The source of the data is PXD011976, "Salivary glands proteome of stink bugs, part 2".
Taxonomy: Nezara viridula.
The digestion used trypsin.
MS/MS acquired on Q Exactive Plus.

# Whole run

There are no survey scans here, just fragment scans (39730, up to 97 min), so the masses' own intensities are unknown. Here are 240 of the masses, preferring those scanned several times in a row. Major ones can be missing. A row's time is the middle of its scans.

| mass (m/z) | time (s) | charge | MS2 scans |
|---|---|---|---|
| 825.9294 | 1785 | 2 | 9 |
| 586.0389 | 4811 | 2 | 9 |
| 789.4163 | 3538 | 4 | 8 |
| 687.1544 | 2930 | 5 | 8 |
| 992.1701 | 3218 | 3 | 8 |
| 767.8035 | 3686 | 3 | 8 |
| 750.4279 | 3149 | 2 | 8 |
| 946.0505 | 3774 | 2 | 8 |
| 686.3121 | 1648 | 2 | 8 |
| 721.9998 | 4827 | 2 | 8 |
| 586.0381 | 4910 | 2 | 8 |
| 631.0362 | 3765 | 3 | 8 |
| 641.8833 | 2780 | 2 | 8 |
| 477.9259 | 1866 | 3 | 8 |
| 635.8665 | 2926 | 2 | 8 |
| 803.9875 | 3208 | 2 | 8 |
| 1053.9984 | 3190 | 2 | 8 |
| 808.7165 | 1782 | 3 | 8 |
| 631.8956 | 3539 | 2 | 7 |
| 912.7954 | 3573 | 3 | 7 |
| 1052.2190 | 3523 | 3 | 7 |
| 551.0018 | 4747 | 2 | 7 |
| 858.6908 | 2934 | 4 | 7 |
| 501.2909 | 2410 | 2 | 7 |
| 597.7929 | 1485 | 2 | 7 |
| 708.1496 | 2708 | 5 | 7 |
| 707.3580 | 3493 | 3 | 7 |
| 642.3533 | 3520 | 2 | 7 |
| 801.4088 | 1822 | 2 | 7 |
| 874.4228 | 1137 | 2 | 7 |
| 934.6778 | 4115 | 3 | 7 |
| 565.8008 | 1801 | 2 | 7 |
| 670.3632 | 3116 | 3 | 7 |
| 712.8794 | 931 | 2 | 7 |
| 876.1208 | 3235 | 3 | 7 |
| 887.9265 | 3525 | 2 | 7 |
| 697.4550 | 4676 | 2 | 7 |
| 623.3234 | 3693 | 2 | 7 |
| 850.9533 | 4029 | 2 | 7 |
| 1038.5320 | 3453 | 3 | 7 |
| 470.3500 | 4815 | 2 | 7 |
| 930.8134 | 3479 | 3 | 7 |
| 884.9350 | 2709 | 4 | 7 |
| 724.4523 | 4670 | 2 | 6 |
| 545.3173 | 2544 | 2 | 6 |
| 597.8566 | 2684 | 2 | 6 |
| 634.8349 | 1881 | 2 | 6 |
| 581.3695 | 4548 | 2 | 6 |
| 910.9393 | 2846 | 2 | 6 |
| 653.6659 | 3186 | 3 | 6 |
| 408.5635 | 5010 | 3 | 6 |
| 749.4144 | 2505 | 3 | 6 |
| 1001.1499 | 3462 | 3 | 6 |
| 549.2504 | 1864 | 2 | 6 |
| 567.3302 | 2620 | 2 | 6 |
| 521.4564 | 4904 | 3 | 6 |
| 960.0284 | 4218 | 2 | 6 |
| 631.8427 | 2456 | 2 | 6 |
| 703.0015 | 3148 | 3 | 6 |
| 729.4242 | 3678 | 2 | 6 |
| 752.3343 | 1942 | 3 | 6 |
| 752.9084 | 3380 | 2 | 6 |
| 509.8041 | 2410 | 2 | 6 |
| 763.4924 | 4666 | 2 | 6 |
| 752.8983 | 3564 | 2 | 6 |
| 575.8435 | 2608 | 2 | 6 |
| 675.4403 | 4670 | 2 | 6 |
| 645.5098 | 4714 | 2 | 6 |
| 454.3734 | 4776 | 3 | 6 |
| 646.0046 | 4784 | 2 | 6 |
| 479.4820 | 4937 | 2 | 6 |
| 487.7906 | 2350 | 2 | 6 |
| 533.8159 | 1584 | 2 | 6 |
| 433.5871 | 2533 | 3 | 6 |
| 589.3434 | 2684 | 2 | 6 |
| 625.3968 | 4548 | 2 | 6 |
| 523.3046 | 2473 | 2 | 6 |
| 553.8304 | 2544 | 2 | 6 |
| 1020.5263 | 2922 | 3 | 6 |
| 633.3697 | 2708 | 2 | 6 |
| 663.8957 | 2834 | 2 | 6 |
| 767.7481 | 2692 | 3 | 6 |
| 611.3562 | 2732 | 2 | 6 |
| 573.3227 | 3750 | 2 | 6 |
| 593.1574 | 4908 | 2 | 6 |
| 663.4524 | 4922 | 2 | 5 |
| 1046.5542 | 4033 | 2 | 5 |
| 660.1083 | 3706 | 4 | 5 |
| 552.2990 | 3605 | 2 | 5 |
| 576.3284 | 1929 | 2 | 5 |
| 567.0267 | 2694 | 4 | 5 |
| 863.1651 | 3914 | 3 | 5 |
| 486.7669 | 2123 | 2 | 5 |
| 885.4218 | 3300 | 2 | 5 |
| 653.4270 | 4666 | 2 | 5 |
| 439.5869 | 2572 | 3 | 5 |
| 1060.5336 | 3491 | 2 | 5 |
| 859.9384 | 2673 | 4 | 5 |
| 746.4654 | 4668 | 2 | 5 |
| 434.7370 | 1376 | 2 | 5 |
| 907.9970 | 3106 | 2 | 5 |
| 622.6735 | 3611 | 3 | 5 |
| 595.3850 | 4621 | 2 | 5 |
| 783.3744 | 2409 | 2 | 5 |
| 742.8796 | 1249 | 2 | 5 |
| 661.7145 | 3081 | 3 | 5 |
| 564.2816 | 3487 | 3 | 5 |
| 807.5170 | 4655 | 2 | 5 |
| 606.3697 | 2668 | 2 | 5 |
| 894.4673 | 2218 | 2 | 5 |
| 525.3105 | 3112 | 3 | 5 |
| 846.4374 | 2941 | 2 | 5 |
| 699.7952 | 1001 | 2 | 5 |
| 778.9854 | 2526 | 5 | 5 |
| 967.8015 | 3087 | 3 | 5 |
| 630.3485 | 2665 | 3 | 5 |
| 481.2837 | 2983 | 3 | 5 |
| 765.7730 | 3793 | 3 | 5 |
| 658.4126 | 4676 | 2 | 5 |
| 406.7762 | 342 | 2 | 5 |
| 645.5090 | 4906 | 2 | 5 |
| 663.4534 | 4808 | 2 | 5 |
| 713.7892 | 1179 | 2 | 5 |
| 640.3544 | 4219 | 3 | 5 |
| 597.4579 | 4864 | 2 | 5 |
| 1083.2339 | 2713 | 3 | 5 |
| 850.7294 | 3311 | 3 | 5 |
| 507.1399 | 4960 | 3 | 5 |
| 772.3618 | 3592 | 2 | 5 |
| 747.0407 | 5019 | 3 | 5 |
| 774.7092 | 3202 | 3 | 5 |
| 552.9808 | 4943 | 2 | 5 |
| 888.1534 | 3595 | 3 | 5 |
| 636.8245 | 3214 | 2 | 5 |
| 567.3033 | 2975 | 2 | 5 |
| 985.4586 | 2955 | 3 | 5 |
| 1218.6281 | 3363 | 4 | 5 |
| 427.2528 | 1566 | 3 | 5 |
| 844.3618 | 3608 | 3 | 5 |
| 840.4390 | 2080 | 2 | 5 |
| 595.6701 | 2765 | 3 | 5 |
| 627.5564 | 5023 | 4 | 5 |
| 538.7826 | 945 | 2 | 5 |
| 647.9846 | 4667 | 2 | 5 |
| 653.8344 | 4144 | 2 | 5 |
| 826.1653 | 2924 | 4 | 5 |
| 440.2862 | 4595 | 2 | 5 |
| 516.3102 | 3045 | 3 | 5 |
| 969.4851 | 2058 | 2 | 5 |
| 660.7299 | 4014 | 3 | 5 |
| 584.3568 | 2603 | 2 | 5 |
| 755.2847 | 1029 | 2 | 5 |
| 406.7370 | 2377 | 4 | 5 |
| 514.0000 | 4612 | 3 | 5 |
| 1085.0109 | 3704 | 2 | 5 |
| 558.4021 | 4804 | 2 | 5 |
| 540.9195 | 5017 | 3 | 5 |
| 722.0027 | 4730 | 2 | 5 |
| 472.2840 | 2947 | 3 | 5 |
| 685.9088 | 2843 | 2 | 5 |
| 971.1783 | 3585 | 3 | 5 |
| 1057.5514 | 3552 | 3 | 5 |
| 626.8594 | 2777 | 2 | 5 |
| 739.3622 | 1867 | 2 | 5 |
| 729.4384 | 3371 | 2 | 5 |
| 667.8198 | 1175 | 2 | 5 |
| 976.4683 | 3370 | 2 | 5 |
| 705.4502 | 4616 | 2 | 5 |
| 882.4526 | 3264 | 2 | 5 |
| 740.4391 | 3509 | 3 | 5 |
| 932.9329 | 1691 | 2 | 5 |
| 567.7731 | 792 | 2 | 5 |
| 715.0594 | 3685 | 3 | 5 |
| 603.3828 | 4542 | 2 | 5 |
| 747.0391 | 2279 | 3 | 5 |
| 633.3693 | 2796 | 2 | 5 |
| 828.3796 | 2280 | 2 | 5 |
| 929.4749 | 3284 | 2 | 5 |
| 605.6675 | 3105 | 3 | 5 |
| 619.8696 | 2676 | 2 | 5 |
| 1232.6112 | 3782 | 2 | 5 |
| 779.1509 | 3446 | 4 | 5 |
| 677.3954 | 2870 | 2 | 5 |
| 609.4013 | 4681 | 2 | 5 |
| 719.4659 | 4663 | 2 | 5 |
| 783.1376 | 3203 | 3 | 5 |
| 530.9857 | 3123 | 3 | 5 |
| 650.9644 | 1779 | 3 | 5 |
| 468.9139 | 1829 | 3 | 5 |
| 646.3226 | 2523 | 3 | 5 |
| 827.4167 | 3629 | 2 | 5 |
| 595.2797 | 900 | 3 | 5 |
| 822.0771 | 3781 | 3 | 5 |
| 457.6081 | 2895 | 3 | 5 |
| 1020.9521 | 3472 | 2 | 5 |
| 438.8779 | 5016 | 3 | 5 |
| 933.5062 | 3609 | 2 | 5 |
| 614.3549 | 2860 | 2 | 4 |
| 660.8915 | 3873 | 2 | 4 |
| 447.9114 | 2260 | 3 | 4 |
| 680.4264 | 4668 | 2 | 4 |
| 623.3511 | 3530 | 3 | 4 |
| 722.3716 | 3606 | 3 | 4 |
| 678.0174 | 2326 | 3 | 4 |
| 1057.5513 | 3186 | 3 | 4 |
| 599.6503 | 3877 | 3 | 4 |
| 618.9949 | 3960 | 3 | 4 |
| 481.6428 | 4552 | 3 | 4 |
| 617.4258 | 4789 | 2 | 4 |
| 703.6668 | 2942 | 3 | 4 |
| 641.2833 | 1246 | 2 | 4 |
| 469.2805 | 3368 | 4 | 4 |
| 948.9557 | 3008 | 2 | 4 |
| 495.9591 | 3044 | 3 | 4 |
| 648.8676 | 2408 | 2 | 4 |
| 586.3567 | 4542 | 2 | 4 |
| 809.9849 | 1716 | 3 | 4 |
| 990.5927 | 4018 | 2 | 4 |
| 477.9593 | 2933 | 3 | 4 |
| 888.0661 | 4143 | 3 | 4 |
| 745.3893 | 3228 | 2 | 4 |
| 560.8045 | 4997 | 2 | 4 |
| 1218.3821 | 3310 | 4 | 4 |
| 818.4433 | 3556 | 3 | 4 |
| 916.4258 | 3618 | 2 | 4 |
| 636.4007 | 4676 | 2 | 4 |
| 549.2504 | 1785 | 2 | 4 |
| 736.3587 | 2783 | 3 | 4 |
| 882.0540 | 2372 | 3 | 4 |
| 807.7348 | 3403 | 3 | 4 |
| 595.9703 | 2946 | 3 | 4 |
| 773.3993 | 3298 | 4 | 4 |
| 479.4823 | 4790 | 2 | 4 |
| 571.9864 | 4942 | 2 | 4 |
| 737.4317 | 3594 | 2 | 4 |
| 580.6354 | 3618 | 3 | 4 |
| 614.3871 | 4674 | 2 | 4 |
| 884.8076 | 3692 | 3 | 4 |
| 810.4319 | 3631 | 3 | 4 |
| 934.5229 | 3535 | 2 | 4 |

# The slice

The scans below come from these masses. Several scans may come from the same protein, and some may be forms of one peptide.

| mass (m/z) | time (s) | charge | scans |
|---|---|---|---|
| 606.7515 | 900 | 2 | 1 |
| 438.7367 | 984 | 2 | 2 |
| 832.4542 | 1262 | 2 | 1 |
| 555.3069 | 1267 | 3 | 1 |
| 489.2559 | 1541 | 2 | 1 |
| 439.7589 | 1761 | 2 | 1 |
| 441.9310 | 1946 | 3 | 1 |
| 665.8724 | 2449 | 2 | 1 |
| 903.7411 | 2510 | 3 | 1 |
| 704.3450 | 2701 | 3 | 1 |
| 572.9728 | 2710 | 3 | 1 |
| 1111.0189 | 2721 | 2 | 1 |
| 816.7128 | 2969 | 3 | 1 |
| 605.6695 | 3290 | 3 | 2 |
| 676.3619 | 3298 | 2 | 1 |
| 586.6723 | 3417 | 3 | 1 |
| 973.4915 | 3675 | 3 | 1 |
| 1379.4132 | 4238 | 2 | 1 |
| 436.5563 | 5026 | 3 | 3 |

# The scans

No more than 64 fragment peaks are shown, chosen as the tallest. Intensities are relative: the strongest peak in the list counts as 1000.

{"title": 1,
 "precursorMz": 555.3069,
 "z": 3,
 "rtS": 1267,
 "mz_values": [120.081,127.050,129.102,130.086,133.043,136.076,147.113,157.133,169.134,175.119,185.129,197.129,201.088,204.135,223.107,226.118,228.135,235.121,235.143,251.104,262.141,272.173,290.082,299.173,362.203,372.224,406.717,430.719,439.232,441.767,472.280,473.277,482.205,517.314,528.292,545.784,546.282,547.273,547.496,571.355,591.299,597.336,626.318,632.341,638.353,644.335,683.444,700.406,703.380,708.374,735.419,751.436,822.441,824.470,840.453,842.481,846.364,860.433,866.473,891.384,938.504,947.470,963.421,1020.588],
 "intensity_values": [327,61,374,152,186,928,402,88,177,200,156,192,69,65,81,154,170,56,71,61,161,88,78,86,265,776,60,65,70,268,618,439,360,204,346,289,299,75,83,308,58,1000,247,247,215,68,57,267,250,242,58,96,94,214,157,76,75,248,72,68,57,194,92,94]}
Ions assigned:
mz,ion
597.336,y6
372.224,y4
147.113,y1
129.102,y1-18
626.318,b7-18
708.374,y7-17
824.470,y8
840.453,b9
185.129,b2
226.118,internal PAG
130.086,y1-17
822.441,b9-18
1020.588,y10
157.133,a2
299.173,y6^2+
644.335,b7
204.135,y2
Assignment: LAEATGTPVVQPQPAGK (fairly confident, 90%)
From: Methionine--tRNA ligase, cytoplasmic (NEZAVI_LOCUS15674, A0A9P0HTU9)

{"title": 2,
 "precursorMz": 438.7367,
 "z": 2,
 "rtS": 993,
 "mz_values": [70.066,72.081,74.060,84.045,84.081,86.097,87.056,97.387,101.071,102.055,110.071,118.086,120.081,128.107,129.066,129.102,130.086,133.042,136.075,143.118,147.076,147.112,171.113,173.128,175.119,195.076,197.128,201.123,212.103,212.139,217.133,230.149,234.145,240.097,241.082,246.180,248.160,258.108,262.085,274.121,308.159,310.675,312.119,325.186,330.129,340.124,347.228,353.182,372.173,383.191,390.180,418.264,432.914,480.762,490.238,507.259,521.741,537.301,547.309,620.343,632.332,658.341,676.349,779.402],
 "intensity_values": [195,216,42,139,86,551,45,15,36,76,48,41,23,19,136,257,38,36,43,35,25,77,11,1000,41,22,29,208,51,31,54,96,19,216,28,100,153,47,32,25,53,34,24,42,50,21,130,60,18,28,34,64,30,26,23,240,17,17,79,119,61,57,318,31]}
Ions assigned:
mz,ion
173.128,a2
86.097,imm. L/I
676.349,y6
129.102,y1-18
72.081,imm. V
201.123,b2
248.160,y2
84.045,imm. E-18
347.228,y3
230.149,y2-18
84.081,imm. K-17
547.309,y5
147.112,y1
102.055,imm. E
418.264,y4
658.341,y6-18
330.129,internal EEA
74.060,imm. T
130.086,y1-17
143.118,internal AV-28
312.119,internal EEA-18
372.173,internal LEE
171.113,internal AV
Assignment: SLEEAVTK (confident, 99%)
From: Methionine--tRNA ligase, cytoplasmic (NEZAVI_LOCUS15674, A0A9P0HTU9)

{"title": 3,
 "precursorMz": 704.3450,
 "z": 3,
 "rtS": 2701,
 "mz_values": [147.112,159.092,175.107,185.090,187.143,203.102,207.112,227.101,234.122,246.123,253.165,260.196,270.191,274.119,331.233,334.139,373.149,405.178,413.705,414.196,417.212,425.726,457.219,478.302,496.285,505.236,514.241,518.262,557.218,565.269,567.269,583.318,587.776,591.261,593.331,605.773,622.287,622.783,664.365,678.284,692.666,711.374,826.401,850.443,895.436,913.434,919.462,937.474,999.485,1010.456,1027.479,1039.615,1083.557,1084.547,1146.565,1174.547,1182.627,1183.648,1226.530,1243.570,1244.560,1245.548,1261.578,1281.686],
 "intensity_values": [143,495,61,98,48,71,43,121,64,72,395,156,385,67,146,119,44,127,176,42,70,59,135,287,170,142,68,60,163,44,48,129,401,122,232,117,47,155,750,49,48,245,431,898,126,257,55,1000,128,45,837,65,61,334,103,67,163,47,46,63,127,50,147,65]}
Ions assigned:
mz,ion
937.474,y8
850.443,y7
1027.479,b9
664.365,y6
159.092,imm. W
826.401,b7
587.776,b10^2+
253.165,b2-17
270.191,b2
1084.547,y9
478.302,y4
913.434,b8
711.374,b6
593.331,y5
413.705,b7^2+
496.285,b4
557.218,internal PESQD
260.196,y2
622.783,b11-17^2+
1261.578,b11
331.233,y3
147.112,y1
505.236,b9-18^2+
457.219,b8^2+
583.318,b5
999.485,a9
1244.560,b11-17
405.178,internal ADFA
227.101,internal PE
334.139,internal ADF
246.123,internal SW-28
417.212,y7-17^2+
514.241,b9^2+
274.119,internal SW
1174.547,b10
1243.570,b11-18
425.726,y7^2+
919.462,y8-18
622.287,b11-18^2+
1010.456,b9-17
373.149,internal WAD
Assignment: IRPESQDSNFSWADFAIK (confident, 99%)
From: Methionine--tRNA ligase, cytoplasmic (NEZAVI_LOCUS15674, A0A9P0HTU9)

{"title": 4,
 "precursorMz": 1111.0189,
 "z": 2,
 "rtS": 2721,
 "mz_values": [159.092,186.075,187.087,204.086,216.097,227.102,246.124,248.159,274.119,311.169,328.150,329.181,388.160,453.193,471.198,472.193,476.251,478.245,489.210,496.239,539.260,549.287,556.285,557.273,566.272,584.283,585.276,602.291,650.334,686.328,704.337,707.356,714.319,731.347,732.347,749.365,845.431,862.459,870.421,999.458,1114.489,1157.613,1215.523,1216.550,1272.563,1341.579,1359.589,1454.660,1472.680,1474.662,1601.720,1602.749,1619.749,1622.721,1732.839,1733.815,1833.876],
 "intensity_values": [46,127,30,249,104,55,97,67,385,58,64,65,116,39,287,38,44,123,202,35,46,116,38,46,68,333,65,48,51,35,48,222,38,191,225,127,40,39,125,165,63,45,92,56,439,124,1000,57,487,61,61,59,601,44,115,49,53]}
Ions assigned:
mz,ion
1359.589,y13
1619.749,y15
1472.680,y14
1272.563,y12
274.119,b2
584.283,b5-18
471.198,b4-18
732.347,b6-17
707.356,y7
489.210,b4
731.347,b6-18
999.458,y9
749.365,b6
870.421,y8
1341.579,y13-18
478.245,y4
549.287,y5
388.160,b3
1732.839,y16
216.097,internal NT
246.124,a2
1215.523,y11
248.159,y2
329.181,internal NTL
585.276,b5-17
1114.489,y10
1601.720,y15-18
1602.749,y15-17
311.169,internal NTL-18
1454.660,y14-18
1833.876,y17
650.334,y6
602.291,b5
159.092,imm. W
476.251,internal NTLF
845.431,b7-17
862.459,b7
Assignment: SWNTLFISGTDEYGTATETK (confident, 99%)
From: Methionine--tRNA ligase, cytoplasmic (NEZAVI_LOCUS15674, A0A9P0HTU9)

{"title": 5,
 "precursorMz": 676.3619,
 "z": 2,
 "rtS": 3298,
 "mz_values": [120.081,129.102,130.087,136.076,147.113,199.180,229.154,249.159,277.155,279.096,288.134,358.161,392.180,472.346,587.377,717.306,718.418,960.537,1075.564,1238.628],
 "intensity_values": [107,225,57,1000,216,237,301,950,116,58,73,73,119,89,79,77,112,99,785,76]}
Ions assigned:
mz,ion
136.076,imm. Y
249.159,a2
1075.564,y9
229.154,y2-17
129.102,y1-18
147.113,y1
392.180,b3
277.155,b2
718.418,y6
960.537,y8
472.346,y4
587.377,y5
1238.628,y10
358.161,internal DEL
279.096,internal YD
130.087,y1-17
Assignment: LYDELMDLIVK (confident, 99%)
From: Serine/threonine-protein kinase RIO2 (NEZAVI_LOCUS11792, A0A9P0MSP8)

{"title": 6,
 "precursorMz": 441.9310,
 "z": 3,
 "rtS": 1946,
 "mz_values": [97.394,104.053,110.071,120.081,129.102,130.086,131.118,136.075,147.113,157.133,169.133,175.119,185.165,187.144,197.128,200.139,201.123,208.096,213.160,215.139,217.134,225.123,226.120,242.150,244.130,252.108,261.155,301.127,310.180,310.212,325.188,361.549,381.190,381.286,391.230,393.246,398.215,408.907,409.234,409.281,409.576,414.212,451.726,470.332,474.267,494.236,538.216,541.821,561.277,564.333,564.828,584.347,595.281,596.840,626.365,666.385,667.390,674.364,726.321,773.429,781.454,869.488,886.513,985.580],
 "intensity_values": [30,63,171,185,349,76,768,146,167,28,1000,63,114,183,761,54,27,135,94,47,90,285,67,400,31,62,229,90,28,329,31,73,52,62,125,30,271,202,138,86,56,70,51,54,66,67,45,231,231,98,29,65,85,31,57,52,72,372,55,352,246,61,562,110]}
Ions assigned:
mz,ion
886.513,y7
242.150,b2
674.364,y5
773.429,y6
129.102,y1-18
310.212,internal PVL
225.123,b2-17
398.215,y3
541.821,y9^2+
561.277,y4
261.155,y2
110.071,imm. H
147.113,y1
136.075,imm. Y
985.580,y8
409.281,internal PVLV
130.086,y1-17
361.549,y9^3+
414.212,internal LYH
869.488,y7-17
381.190,y3-17
244.130,y2-17
325.188,internal QPV
Assignment: LQPVLVLYHNK (confident, 99%)
From: Methionine--tRNA ligase, cytoplasmic (NEZAVI_LOCUS15674, A0A9P0HTU9)

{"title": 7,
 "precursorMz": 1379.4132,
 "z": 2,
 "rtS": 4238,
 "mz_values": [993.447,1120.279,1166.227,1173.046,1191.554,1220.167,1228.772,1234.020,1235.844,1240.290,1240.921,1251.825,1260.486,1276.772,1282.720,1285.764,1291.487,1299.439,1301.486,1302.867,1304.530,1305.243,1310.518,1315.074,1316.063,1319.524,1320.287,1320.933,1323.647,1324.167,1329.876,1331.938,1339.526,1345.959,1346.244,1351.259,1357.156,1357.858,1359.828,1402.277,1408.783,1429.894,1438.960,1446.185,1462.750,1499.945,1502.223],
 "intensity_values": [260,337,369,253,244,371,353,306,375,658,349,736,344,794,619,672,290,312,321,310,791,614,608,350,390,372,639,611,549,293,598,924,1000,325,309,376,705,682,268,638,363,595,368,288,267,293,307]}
Ions assigned: none
Assignment: no peptide assigned

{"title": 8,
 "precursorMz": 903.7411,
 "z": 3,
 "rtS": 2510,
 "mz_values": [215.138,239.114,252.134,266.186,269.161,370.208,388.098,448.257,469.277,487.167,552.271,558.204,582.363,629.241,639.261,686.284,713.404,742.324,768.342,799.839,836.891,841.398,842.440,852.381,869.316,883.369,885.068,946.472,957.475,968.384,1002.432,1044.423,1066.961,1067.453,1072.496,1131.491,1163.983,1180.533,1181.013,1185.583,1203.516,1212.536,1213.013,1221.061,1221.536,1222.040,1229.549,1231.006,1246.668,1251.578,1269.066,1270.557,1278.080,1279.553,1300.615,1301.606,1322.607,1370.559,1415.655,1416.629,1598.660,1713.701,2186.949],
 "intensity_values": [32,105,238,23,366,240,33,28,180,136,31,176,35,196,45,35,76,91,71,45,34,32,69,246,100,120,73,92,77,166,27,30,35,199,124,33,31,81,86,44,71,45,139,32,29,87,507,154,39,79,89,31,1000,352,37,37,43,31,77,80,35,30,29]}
Ions assigned:
mz,ion
1278.080,y22^2+
1229.549,y21^2+
269.161,y2
852.381,y22^3+
370.208,y3
252.134,b3
469.277,y4
1072.496,y9
239.114,internal TH
1269.066,y22-18^2+
1181.013,y20^2+
957.475,y8
1415.655,y12
713.404,y6
842.440,y7
1212.536,b22-17^2+
1185.583,y10
1300.615,y11
582.363,y5
1066.961,y18^2+
836.891,y14^2+
1131.491,y19^2+
552.271,internal PPVEE
448.257,b5
1002.432,y17^2+
Assignment: GPPPVEETDDEKDDIDDEMIVTHL (confident, 99%)
From: UNC93-like protein (NEZAVI_LOCUS5427, A0A9P0EEN7)

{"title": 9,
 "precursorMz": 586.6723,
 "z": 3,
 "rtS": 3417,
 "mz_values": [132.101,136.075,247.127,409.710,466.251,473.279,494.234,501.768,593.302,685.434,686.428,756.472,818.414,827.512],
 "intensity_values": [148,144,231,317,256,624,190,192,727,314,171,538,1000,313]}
Ions assigned:
mz,ion
818.414,b8
593.302,b5
473.279,y4
756.472,y7
409.710,b8^2+
685.434,y6
827.512,y8
466.251,b9^2+
501.768,b10^2+
494.234,b4
Assignment: NHELVPGALAAVIANLR (fairly confident, 90%)
From: Serine/threonine-protein kinase RIO2 (NEZAVI_LOCUS11792, A0A9P0MSP8)

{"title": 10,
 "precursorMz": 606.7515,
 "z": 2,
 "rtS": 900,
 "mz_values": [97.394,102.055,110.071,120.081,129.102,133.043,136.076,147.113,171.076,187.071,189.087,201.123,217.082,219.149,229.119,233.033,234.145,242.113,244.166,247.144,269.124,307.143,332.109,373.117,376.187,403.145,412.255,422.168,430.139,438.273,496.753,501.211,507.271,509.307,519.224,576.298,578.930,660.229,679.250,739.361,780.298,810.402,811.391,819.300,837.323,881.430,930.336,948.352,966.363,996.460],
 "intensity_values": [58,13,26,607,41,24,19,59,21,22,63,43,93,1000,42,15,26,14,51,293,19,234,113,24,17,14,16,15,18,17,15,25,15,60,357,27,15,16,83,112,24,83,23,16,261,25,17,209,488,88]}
Ions assigned:
mz,ion
219.149,a2
120.081,imm. F
966.363,y8
519.224,y4
247.144,b2
837.323,y7
307.143,y2
948.352,y8-18
679.250,y5
147.113,y1
201.123,internal VE-28
229.119,internal VE
129.102,y1-18
501.211,y4-18
133.043,imm. C(cam)
780.298,y6
373.117,internal C[Carbamidomethyl]PD
187.071,internal EG
376.187,b3
422.168,y3
102.055,imm. E
Assignment: FVEGTC[Carbamidomethyl]PDC[Carbamidomethyl]K (fairly confident, 90%)
From: Methionine--tRNA ligase, cytoplasmic (NEZAVI_LOCUS15674, A0A9P0HTU9)
Further peaks fit a co-eluting peptide: TDDAAYNVESK (2+, m/z 606.77): b2 217.082, y2 234.145, b3 332.109, b4 403.145, y5 576.298, y6 739.361, y7 810.402, y8 881.430, y9 996.460

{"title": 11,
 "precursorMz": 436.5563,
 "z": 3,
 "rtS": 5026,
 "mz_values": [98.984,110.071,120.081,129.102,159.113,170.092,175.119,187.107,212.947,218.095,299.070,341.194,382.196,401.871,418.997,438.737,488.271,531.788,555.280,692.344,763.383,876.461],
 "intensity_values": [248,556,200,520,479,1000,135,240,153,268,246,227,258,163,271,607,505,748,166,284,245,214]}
Ions assigned: none
Assignment: unidentified

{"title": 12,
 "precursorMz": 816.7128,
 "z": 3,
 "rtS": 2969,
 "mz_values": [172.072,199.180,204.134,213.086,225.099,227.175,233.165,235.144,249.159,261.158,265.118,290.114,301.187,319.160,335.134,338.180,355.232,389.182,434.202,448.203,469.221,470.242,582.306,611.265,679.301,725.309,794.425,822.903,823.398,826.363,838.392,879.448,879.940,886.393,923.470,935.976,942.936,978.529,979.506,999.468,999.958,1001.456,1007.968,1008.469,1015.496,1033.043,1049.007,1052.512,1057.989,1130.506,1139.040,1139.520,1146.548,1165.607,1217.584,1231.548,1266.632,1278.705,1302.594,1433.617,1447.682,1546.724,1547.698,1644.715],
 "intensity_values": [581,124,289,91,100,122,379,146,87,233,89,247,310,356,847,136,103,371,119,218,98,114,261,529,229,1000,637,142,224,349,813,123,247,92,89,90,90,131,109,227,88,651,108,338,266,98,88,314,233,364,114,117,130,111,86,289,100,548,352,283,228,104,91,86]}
Ions assigned:
mz,ion
725.309,y6
335.134,b3
838.392,y7
1001.456,y8
172.072,b2
611.265,y5
1130.506,y9
319.160,y3
1302.594,y11
204.134,y2
1231.548,y10
1433.617,y12
1015.496,b9
1447.682,b13
448.203,y4
338.180,internal LSH
1146.548,b10
434.202,b4
1139.040,y19^2+
1007.968,y17^2+
1546.724,y13
225.099,internal SH
469.221,internal MLSH
1217.584,b11
Assignment: GNYVMLSHLMATEYLNYEDGK (confident, 99%)
From: Methionine--tRNA ligase, cytoplasmic (NEZAVI_LOCUS15674, A0A9P0HTU9)

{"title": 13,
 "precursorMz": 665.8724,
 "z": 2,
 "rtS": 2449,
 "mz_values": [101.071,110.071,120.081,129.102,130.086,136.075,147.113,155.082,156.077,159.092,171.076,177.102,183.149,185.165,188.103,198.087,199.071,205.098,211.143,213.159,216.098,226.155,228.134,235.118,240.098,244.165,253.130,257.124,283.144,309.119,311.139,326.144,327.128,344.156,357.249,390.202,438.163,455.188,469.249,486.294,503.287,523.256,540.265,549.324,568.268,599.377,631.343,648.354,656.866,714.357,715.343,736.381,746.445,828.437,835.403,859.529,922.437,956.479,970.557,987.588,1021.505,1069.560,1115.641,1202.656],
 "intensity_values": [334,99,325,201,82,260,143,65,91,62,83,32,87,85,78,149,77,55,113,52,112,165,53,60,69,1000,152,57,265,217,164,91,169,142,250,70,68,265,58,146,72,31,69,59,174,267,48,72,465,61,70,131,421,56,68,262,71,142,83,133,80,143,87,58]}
Ions assigned:
mz,ion
244.165,y2
656.866,precursor-18^2+
746.445,y6
101.071,a1
120.081,imm. F
599.377,y5
455.188,b4-17
859.529,y7
357.249,y3
129.102,y1-18
568.268,b5-17
327.128,b3-17
226.155,y2-18
198.087,b2-18
486.294,y4
147.113,y1
1069.560,b9-18
344.156,b3
956.479,b8-18
987.588,y8
211.143,internal LP
216.098,b2
326.144,b3-18
183.149,internal LP-28
1115.641,y9
970.557,y8-17
130.086,y1-17
188.103,a2
199.071,b2-17
503.287,internal LFLE
390.202,internal FLE
715.343,b6-17
714.357,b6-18
549.324,y9-18^2+
257.124,internal QQ
Assignment: QSQQLFLELPK (confident, 99%)
From: Methionine--tRNA ligase, cytoplasmic (NEZAVI_LOCUS15674, A0A9P0HTU9)

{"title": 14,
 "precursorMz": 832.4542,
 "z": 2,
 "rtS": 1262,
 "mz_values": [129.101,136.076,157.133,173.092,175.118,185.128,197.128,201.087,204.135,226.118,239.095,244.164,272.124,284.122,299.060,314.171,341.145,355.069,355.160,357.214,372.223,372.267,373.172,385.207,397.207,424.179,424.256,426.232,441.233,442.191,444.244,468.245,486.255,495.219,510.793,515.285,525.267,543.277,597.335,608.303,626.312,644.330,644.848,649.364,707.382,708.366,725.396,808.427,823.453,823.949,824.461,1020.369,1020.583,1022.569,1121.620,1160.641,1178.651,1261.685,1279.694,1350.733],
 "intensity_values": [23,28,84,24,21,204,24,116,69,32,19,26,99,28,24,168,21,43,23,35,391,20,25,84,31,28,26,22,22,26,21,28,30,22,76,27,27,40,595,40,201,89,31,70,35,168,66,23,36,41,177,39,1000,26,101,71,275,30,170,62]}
Same neutral mass as scan 1, in a different charge state and at about the same time. The peaks in common include that scan's b2, b7, y2, y4, y6, y8 and y10.
Ions assigned:
mz,ion
1020.583,y10
597.335,y6
372.223,y4
1178.651,y12
185.128,b2
626.312,b7-18
824.461,y8
1279.694,y13
314.171,b3
708.366,y7-17
201.087,internal AE
1121.620,y11
272.124,internal AEA
644.330,b7
157.133,a2
385.207,b4
510.793,y10^2+
1160.641,y12-18
649.364,internal PVVQPQ
204.135,y2
725.396,y7
1350.733,y14
823.949,precursor-18^2+ isotope
543.277,b6
823.453,precursor-18^2+
357.214,a4
226.118,internal QP
1261.685,y13-18
486.255,b5
468.245,b5-18
515.285,a6
525.267,b6-18
424.256,internal PVVQ
373.172,internal AEAT
173.092,internal AT
197.128,internal PV
129.101,y1-18
Assignment: LAEATGTPVVQPQPAGK (confident, 99%)
From: Methionine--tRNA ligase, cytoplasmic (NEZAVI_LOCUS15674, A0A9P0HTU9)

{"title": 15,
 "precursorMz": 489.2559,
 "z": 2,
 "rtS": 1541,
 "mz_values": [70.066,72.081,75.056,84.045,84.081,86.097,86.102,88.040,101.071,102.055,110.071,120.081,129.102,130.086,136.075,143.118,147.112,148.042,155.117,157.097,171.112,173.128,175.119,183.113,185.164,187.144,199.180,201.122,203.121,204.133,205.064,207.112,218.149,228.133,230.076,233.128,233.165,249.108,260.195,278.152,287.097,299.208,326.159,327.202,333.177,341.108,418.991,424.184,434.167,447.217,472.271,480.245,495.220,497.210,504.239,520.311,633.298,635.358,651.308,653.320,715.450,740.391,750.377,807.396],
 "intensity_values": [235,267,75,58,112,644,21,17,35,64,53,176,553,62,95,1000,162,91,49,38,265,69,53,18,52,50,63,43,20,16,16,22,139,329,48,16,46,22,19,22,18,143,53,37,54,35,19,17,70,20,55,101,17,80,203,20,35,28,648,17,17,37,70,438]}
Ions assigned:
mz,ion
143.118,a2
651.308,y6
86.097,imm. L/I
129.102,y1-18
807.396,y8
228.133,b3
72.081,imm. V
171.112,b2
504.239,y5
120.081,imm. F
147.112,y1
299.208,a4
218.149,y2
84.081,imm. K-17
480.245,precursor-18^2+
750.377,y7
434.167,internal FGND
130.086,y1-17
333.177,y3
326.159,y6^2+
230.076,internal ND
201.122,y2-17
157.097,internal GV
327.202,b4
633.298,y6-18
447.217,y4
287.097,internal GND
88.040,imm. D
Assignment: GIGVFGNDAK (confident, 99%)
From: Methionine--tRNA ligase, cytoplasmic (NEZAVI_LOCUS15674, A0A9P0HTU9)

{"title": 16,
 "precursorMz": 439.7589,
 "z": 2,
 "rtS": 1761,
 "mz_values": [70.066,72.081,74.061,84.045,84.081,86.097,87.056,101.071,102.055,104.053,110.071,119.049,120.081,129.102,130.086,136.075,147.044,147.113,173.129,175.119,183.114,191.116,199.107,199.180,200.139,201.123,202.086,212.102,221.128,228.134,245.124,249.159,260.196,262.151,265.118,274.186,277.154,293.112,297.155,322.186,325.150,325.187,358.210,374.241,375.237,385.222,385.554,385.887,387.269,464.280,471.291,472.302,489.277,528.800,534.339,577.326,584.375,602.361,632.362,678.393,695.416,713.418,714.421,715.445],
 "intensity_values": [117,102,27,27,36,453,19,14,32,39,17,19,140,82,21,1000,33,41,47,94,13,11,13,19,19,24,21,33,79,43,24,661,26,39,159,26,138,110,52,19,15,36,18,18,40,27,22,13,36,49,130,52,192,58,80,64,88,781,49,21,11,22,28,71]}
Ions assigned:
mz,ion
136.075,imm. Y
602.361,y5
249.159,a2
86.097,imm. L/I
489.277,y4
277.154,b2
175.119,y1
715.445,y6
173.129,internal IS-28
228.134,internal LN
375.237,y3
262.151,y2
201.123,internal IS
245.124,y2-17
200.139,internal LN-28
87.056,imm. N
358.210,y3-17
183.114,internal IS-18
Assignment: YILNISR (confident, 99%)
From: Methionine--tRNA ligase, cytoplasmic (NEZAVI_LOCUS15674, A0A9P0HTU9)
Further peaks fit a co-eluting peptide: YELPNLK (2+, m/z 438.74): y1 147.113, y2 260.196, b2 293.112, y3 374.241, y4 471.291, y5 584.375, y6 713.418

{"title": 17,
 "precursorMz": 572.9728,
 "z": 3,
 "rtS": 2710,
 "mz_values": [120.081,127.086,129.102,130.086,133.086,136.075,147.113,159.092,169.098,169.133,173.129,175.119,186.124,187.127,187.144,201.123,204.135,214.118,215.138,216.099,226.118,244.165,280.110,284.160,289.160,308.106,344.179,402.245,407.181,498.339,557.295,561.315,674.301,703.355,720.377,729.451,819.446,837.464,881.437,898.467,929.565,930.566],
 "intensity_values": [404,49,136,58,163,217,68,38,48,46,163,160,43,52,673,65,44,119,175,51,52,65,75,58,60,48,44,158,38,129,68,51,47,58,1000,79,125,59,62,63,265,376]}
Ions assigned:
mz,ion
720.377,y6
120.081,imm. F
175.119,y1
402.245,y3
819.446,y7
214.118,b2
557.295,b5
898.467,b8
881.437,b8-17
289.160,y2
703.355,y6-17
216.099,internal NT
344.179,internal TEL
186.124,a2
Assignment: VNTELLNNVGNFINR (confident, 99%)
From: Methionine--tRNA ligase, cytoplasmic (NEZAVI_LOCUS15674, A0A9P0HTU9)

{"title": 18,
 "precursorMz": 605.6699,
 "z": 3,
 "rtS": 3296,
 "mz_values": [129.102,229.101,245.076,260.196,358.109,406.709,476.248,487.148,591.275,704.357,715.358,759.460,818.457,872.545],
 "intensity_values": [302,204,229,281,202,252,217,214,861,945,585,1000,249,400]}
Ions assigned:
mz,ion
759.460,y7
715.358,b6
872.545,y8
129.102,y1-18
260.196,y2
406.709,b7^2+
229.101,b4-17^2+
Assignment: SKEELQPMISALLDIK (fairly confident, 90%)
From: Methionine--tRNA ligase, cytoplasmic (NEZAVI_LOCUS15674, A0A9P0HTU9)

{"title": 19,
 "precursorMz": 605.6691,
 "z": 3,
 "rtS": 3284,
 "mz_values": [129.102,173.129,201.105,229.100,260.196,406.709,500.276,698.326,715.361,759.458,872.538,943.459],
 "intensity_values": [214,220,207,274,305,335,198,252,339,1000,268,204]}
The same precursor as scan 18 and at about the same time. Shared peaks include that scan's b6, b7^2+, y2, y7 and y8.
Ions assigned:
mz,ion
759.458,y7
715.361,b6
406.709,b7^2+
260.196,y2
229.100,b4-17^2+
872.538,y8
698.326,b6-17
129.102,y1-18
943.459,b8
Assignment: SKEELQPMISALLDIK (fairly confident, 90%)
From: Methionine--tRNA ligase, cytoplasmic (NEZAVI_LOCUS15674, A0A9P0HTU9)

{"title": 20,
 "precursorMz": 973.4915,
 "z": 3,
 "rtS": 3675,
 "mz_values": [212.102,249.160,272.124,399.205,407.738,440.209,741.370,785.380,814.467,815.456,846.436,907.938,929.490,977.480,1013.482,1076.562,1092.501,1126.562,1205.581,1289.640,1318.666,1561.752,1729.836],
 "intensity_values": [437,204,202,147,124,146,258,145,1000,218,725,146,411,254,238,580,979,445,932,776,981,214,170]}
Ions assigned: none
Assignment: not identified
Some peaks fit a peptide that may have been co-isolated: GVDLDQLLDMPMEQLTK (2+, m/z 973.48): b3 272.124, y7 846.436, y8 977.480, y9 1092.501, y13 1561.752

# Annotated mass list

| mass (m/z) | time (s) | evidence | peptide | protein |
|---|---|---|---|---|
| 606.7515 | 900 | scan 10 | FVEGTC[Carbamidomethyl]PDC[Carbamidomethyl]K | Methionine--tRNA ligase, cytoplasmic (A0A9P0HTU9) |
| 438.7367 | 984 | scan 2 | SLEEAVTK | Methionine--tRNA ligase, cytoplasmic (A0A9P0HTU9) |
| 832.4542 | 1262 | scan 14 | LAEATGTPVVQPQPAGK | Methionine--tRNA ligase, cytoplasmic (A0A9P0HTU9) |
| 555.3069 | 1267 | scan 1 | LAEATGTPVVQPQPAGK | Methionine--tRNA ligase, cytoplasmic (A0A9P0HTU9) |
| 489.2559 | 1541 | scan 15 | GIGVFGNDAK | Methionine--tRNA ligase, cytoplasmic (A0A9P0HTU9) |
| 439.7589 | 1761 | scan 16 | YILNISR | Methionine--tRNA ligase, cytoplasmic (A0A9P0HTU9) |
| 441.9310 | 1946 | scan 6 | LQPVLVLYHNK | Methionine--tRNA ligase, cytoplasmic (A0A9P0HTU9) |
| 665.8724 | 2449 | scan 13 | QSQQLFLELPK | Methionine--tRNA ligase, cytoplasmic (A0A9P0HTU9) |
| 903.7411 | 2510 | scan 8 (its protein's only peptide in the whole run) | GPPPVEETDDEKDDIDDEMIVTHL | UNC93-like protein (A0A9P0EEN7) (rests on one peptide) |
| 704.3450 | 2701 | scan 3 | IRPESQDSNFSWADFAIK | Methionine--tRNA ligase, cytoplasmic (A0A9P0HTU9) |
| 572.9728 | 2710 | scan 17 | VNTELLNNVGNFINR | Methionine--tRNA ligase, cytoplasmic (A0A9P0HTU9) |
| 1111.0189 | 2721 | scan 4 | SWNTLFISGTDEYGTATETK | Methionine--tRNA ligase, cytoplasmic (A0A9P0HTU9) |
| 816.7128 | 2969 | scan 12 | GNYVMLSHLMATEYLNYEDGK | Methionine--tRNA ligase, cytoplasmic (A0A9P0HTU9) |
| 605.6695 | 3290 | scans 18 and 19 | SKEELQPMISALLDIK | Methionine--tRNA ligase, cytoplasmic (A0A9P0HTU9) |
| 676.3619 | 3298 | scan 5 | LYDELMDLIVK | Serine/threonine-protein kinase RIO2 (A0A9P0MSP8) |
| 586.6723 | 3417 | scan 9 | NHELVPGALAAVIANLR | Serine/threonine-protein kinase RIO2 (A0A9P0MSP8) |
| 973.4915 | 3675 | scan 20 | unknown | - |
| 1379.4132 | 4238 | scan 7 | unknown | - |
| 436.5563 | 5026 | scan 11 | unknown | - |

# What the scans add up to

- Scans 1, 2, 3, 4, 6, 10, 12, 13, 14, 15, 16, 17, 18 and 19: 12 peptides of Methionine--tRNA ligase, cytoplasmic (NEZAVI_LOCUS15674, A0A9P0HTU9). These scans cover residues 87-97, 291-310, 389-398, 435-445, 562-582, 588-597, 613-645, 696-702, 840-847, 861-876 and 948-964 of its 970 residues.
- Scans 5 and 9: 2 peptides of Serine/threonine-protein kinase RIO2 (NEZAVI_LOCUS11792, A0A9P0MSP8). These scans cover residues 29-45 and 210-220 of its 486 residues.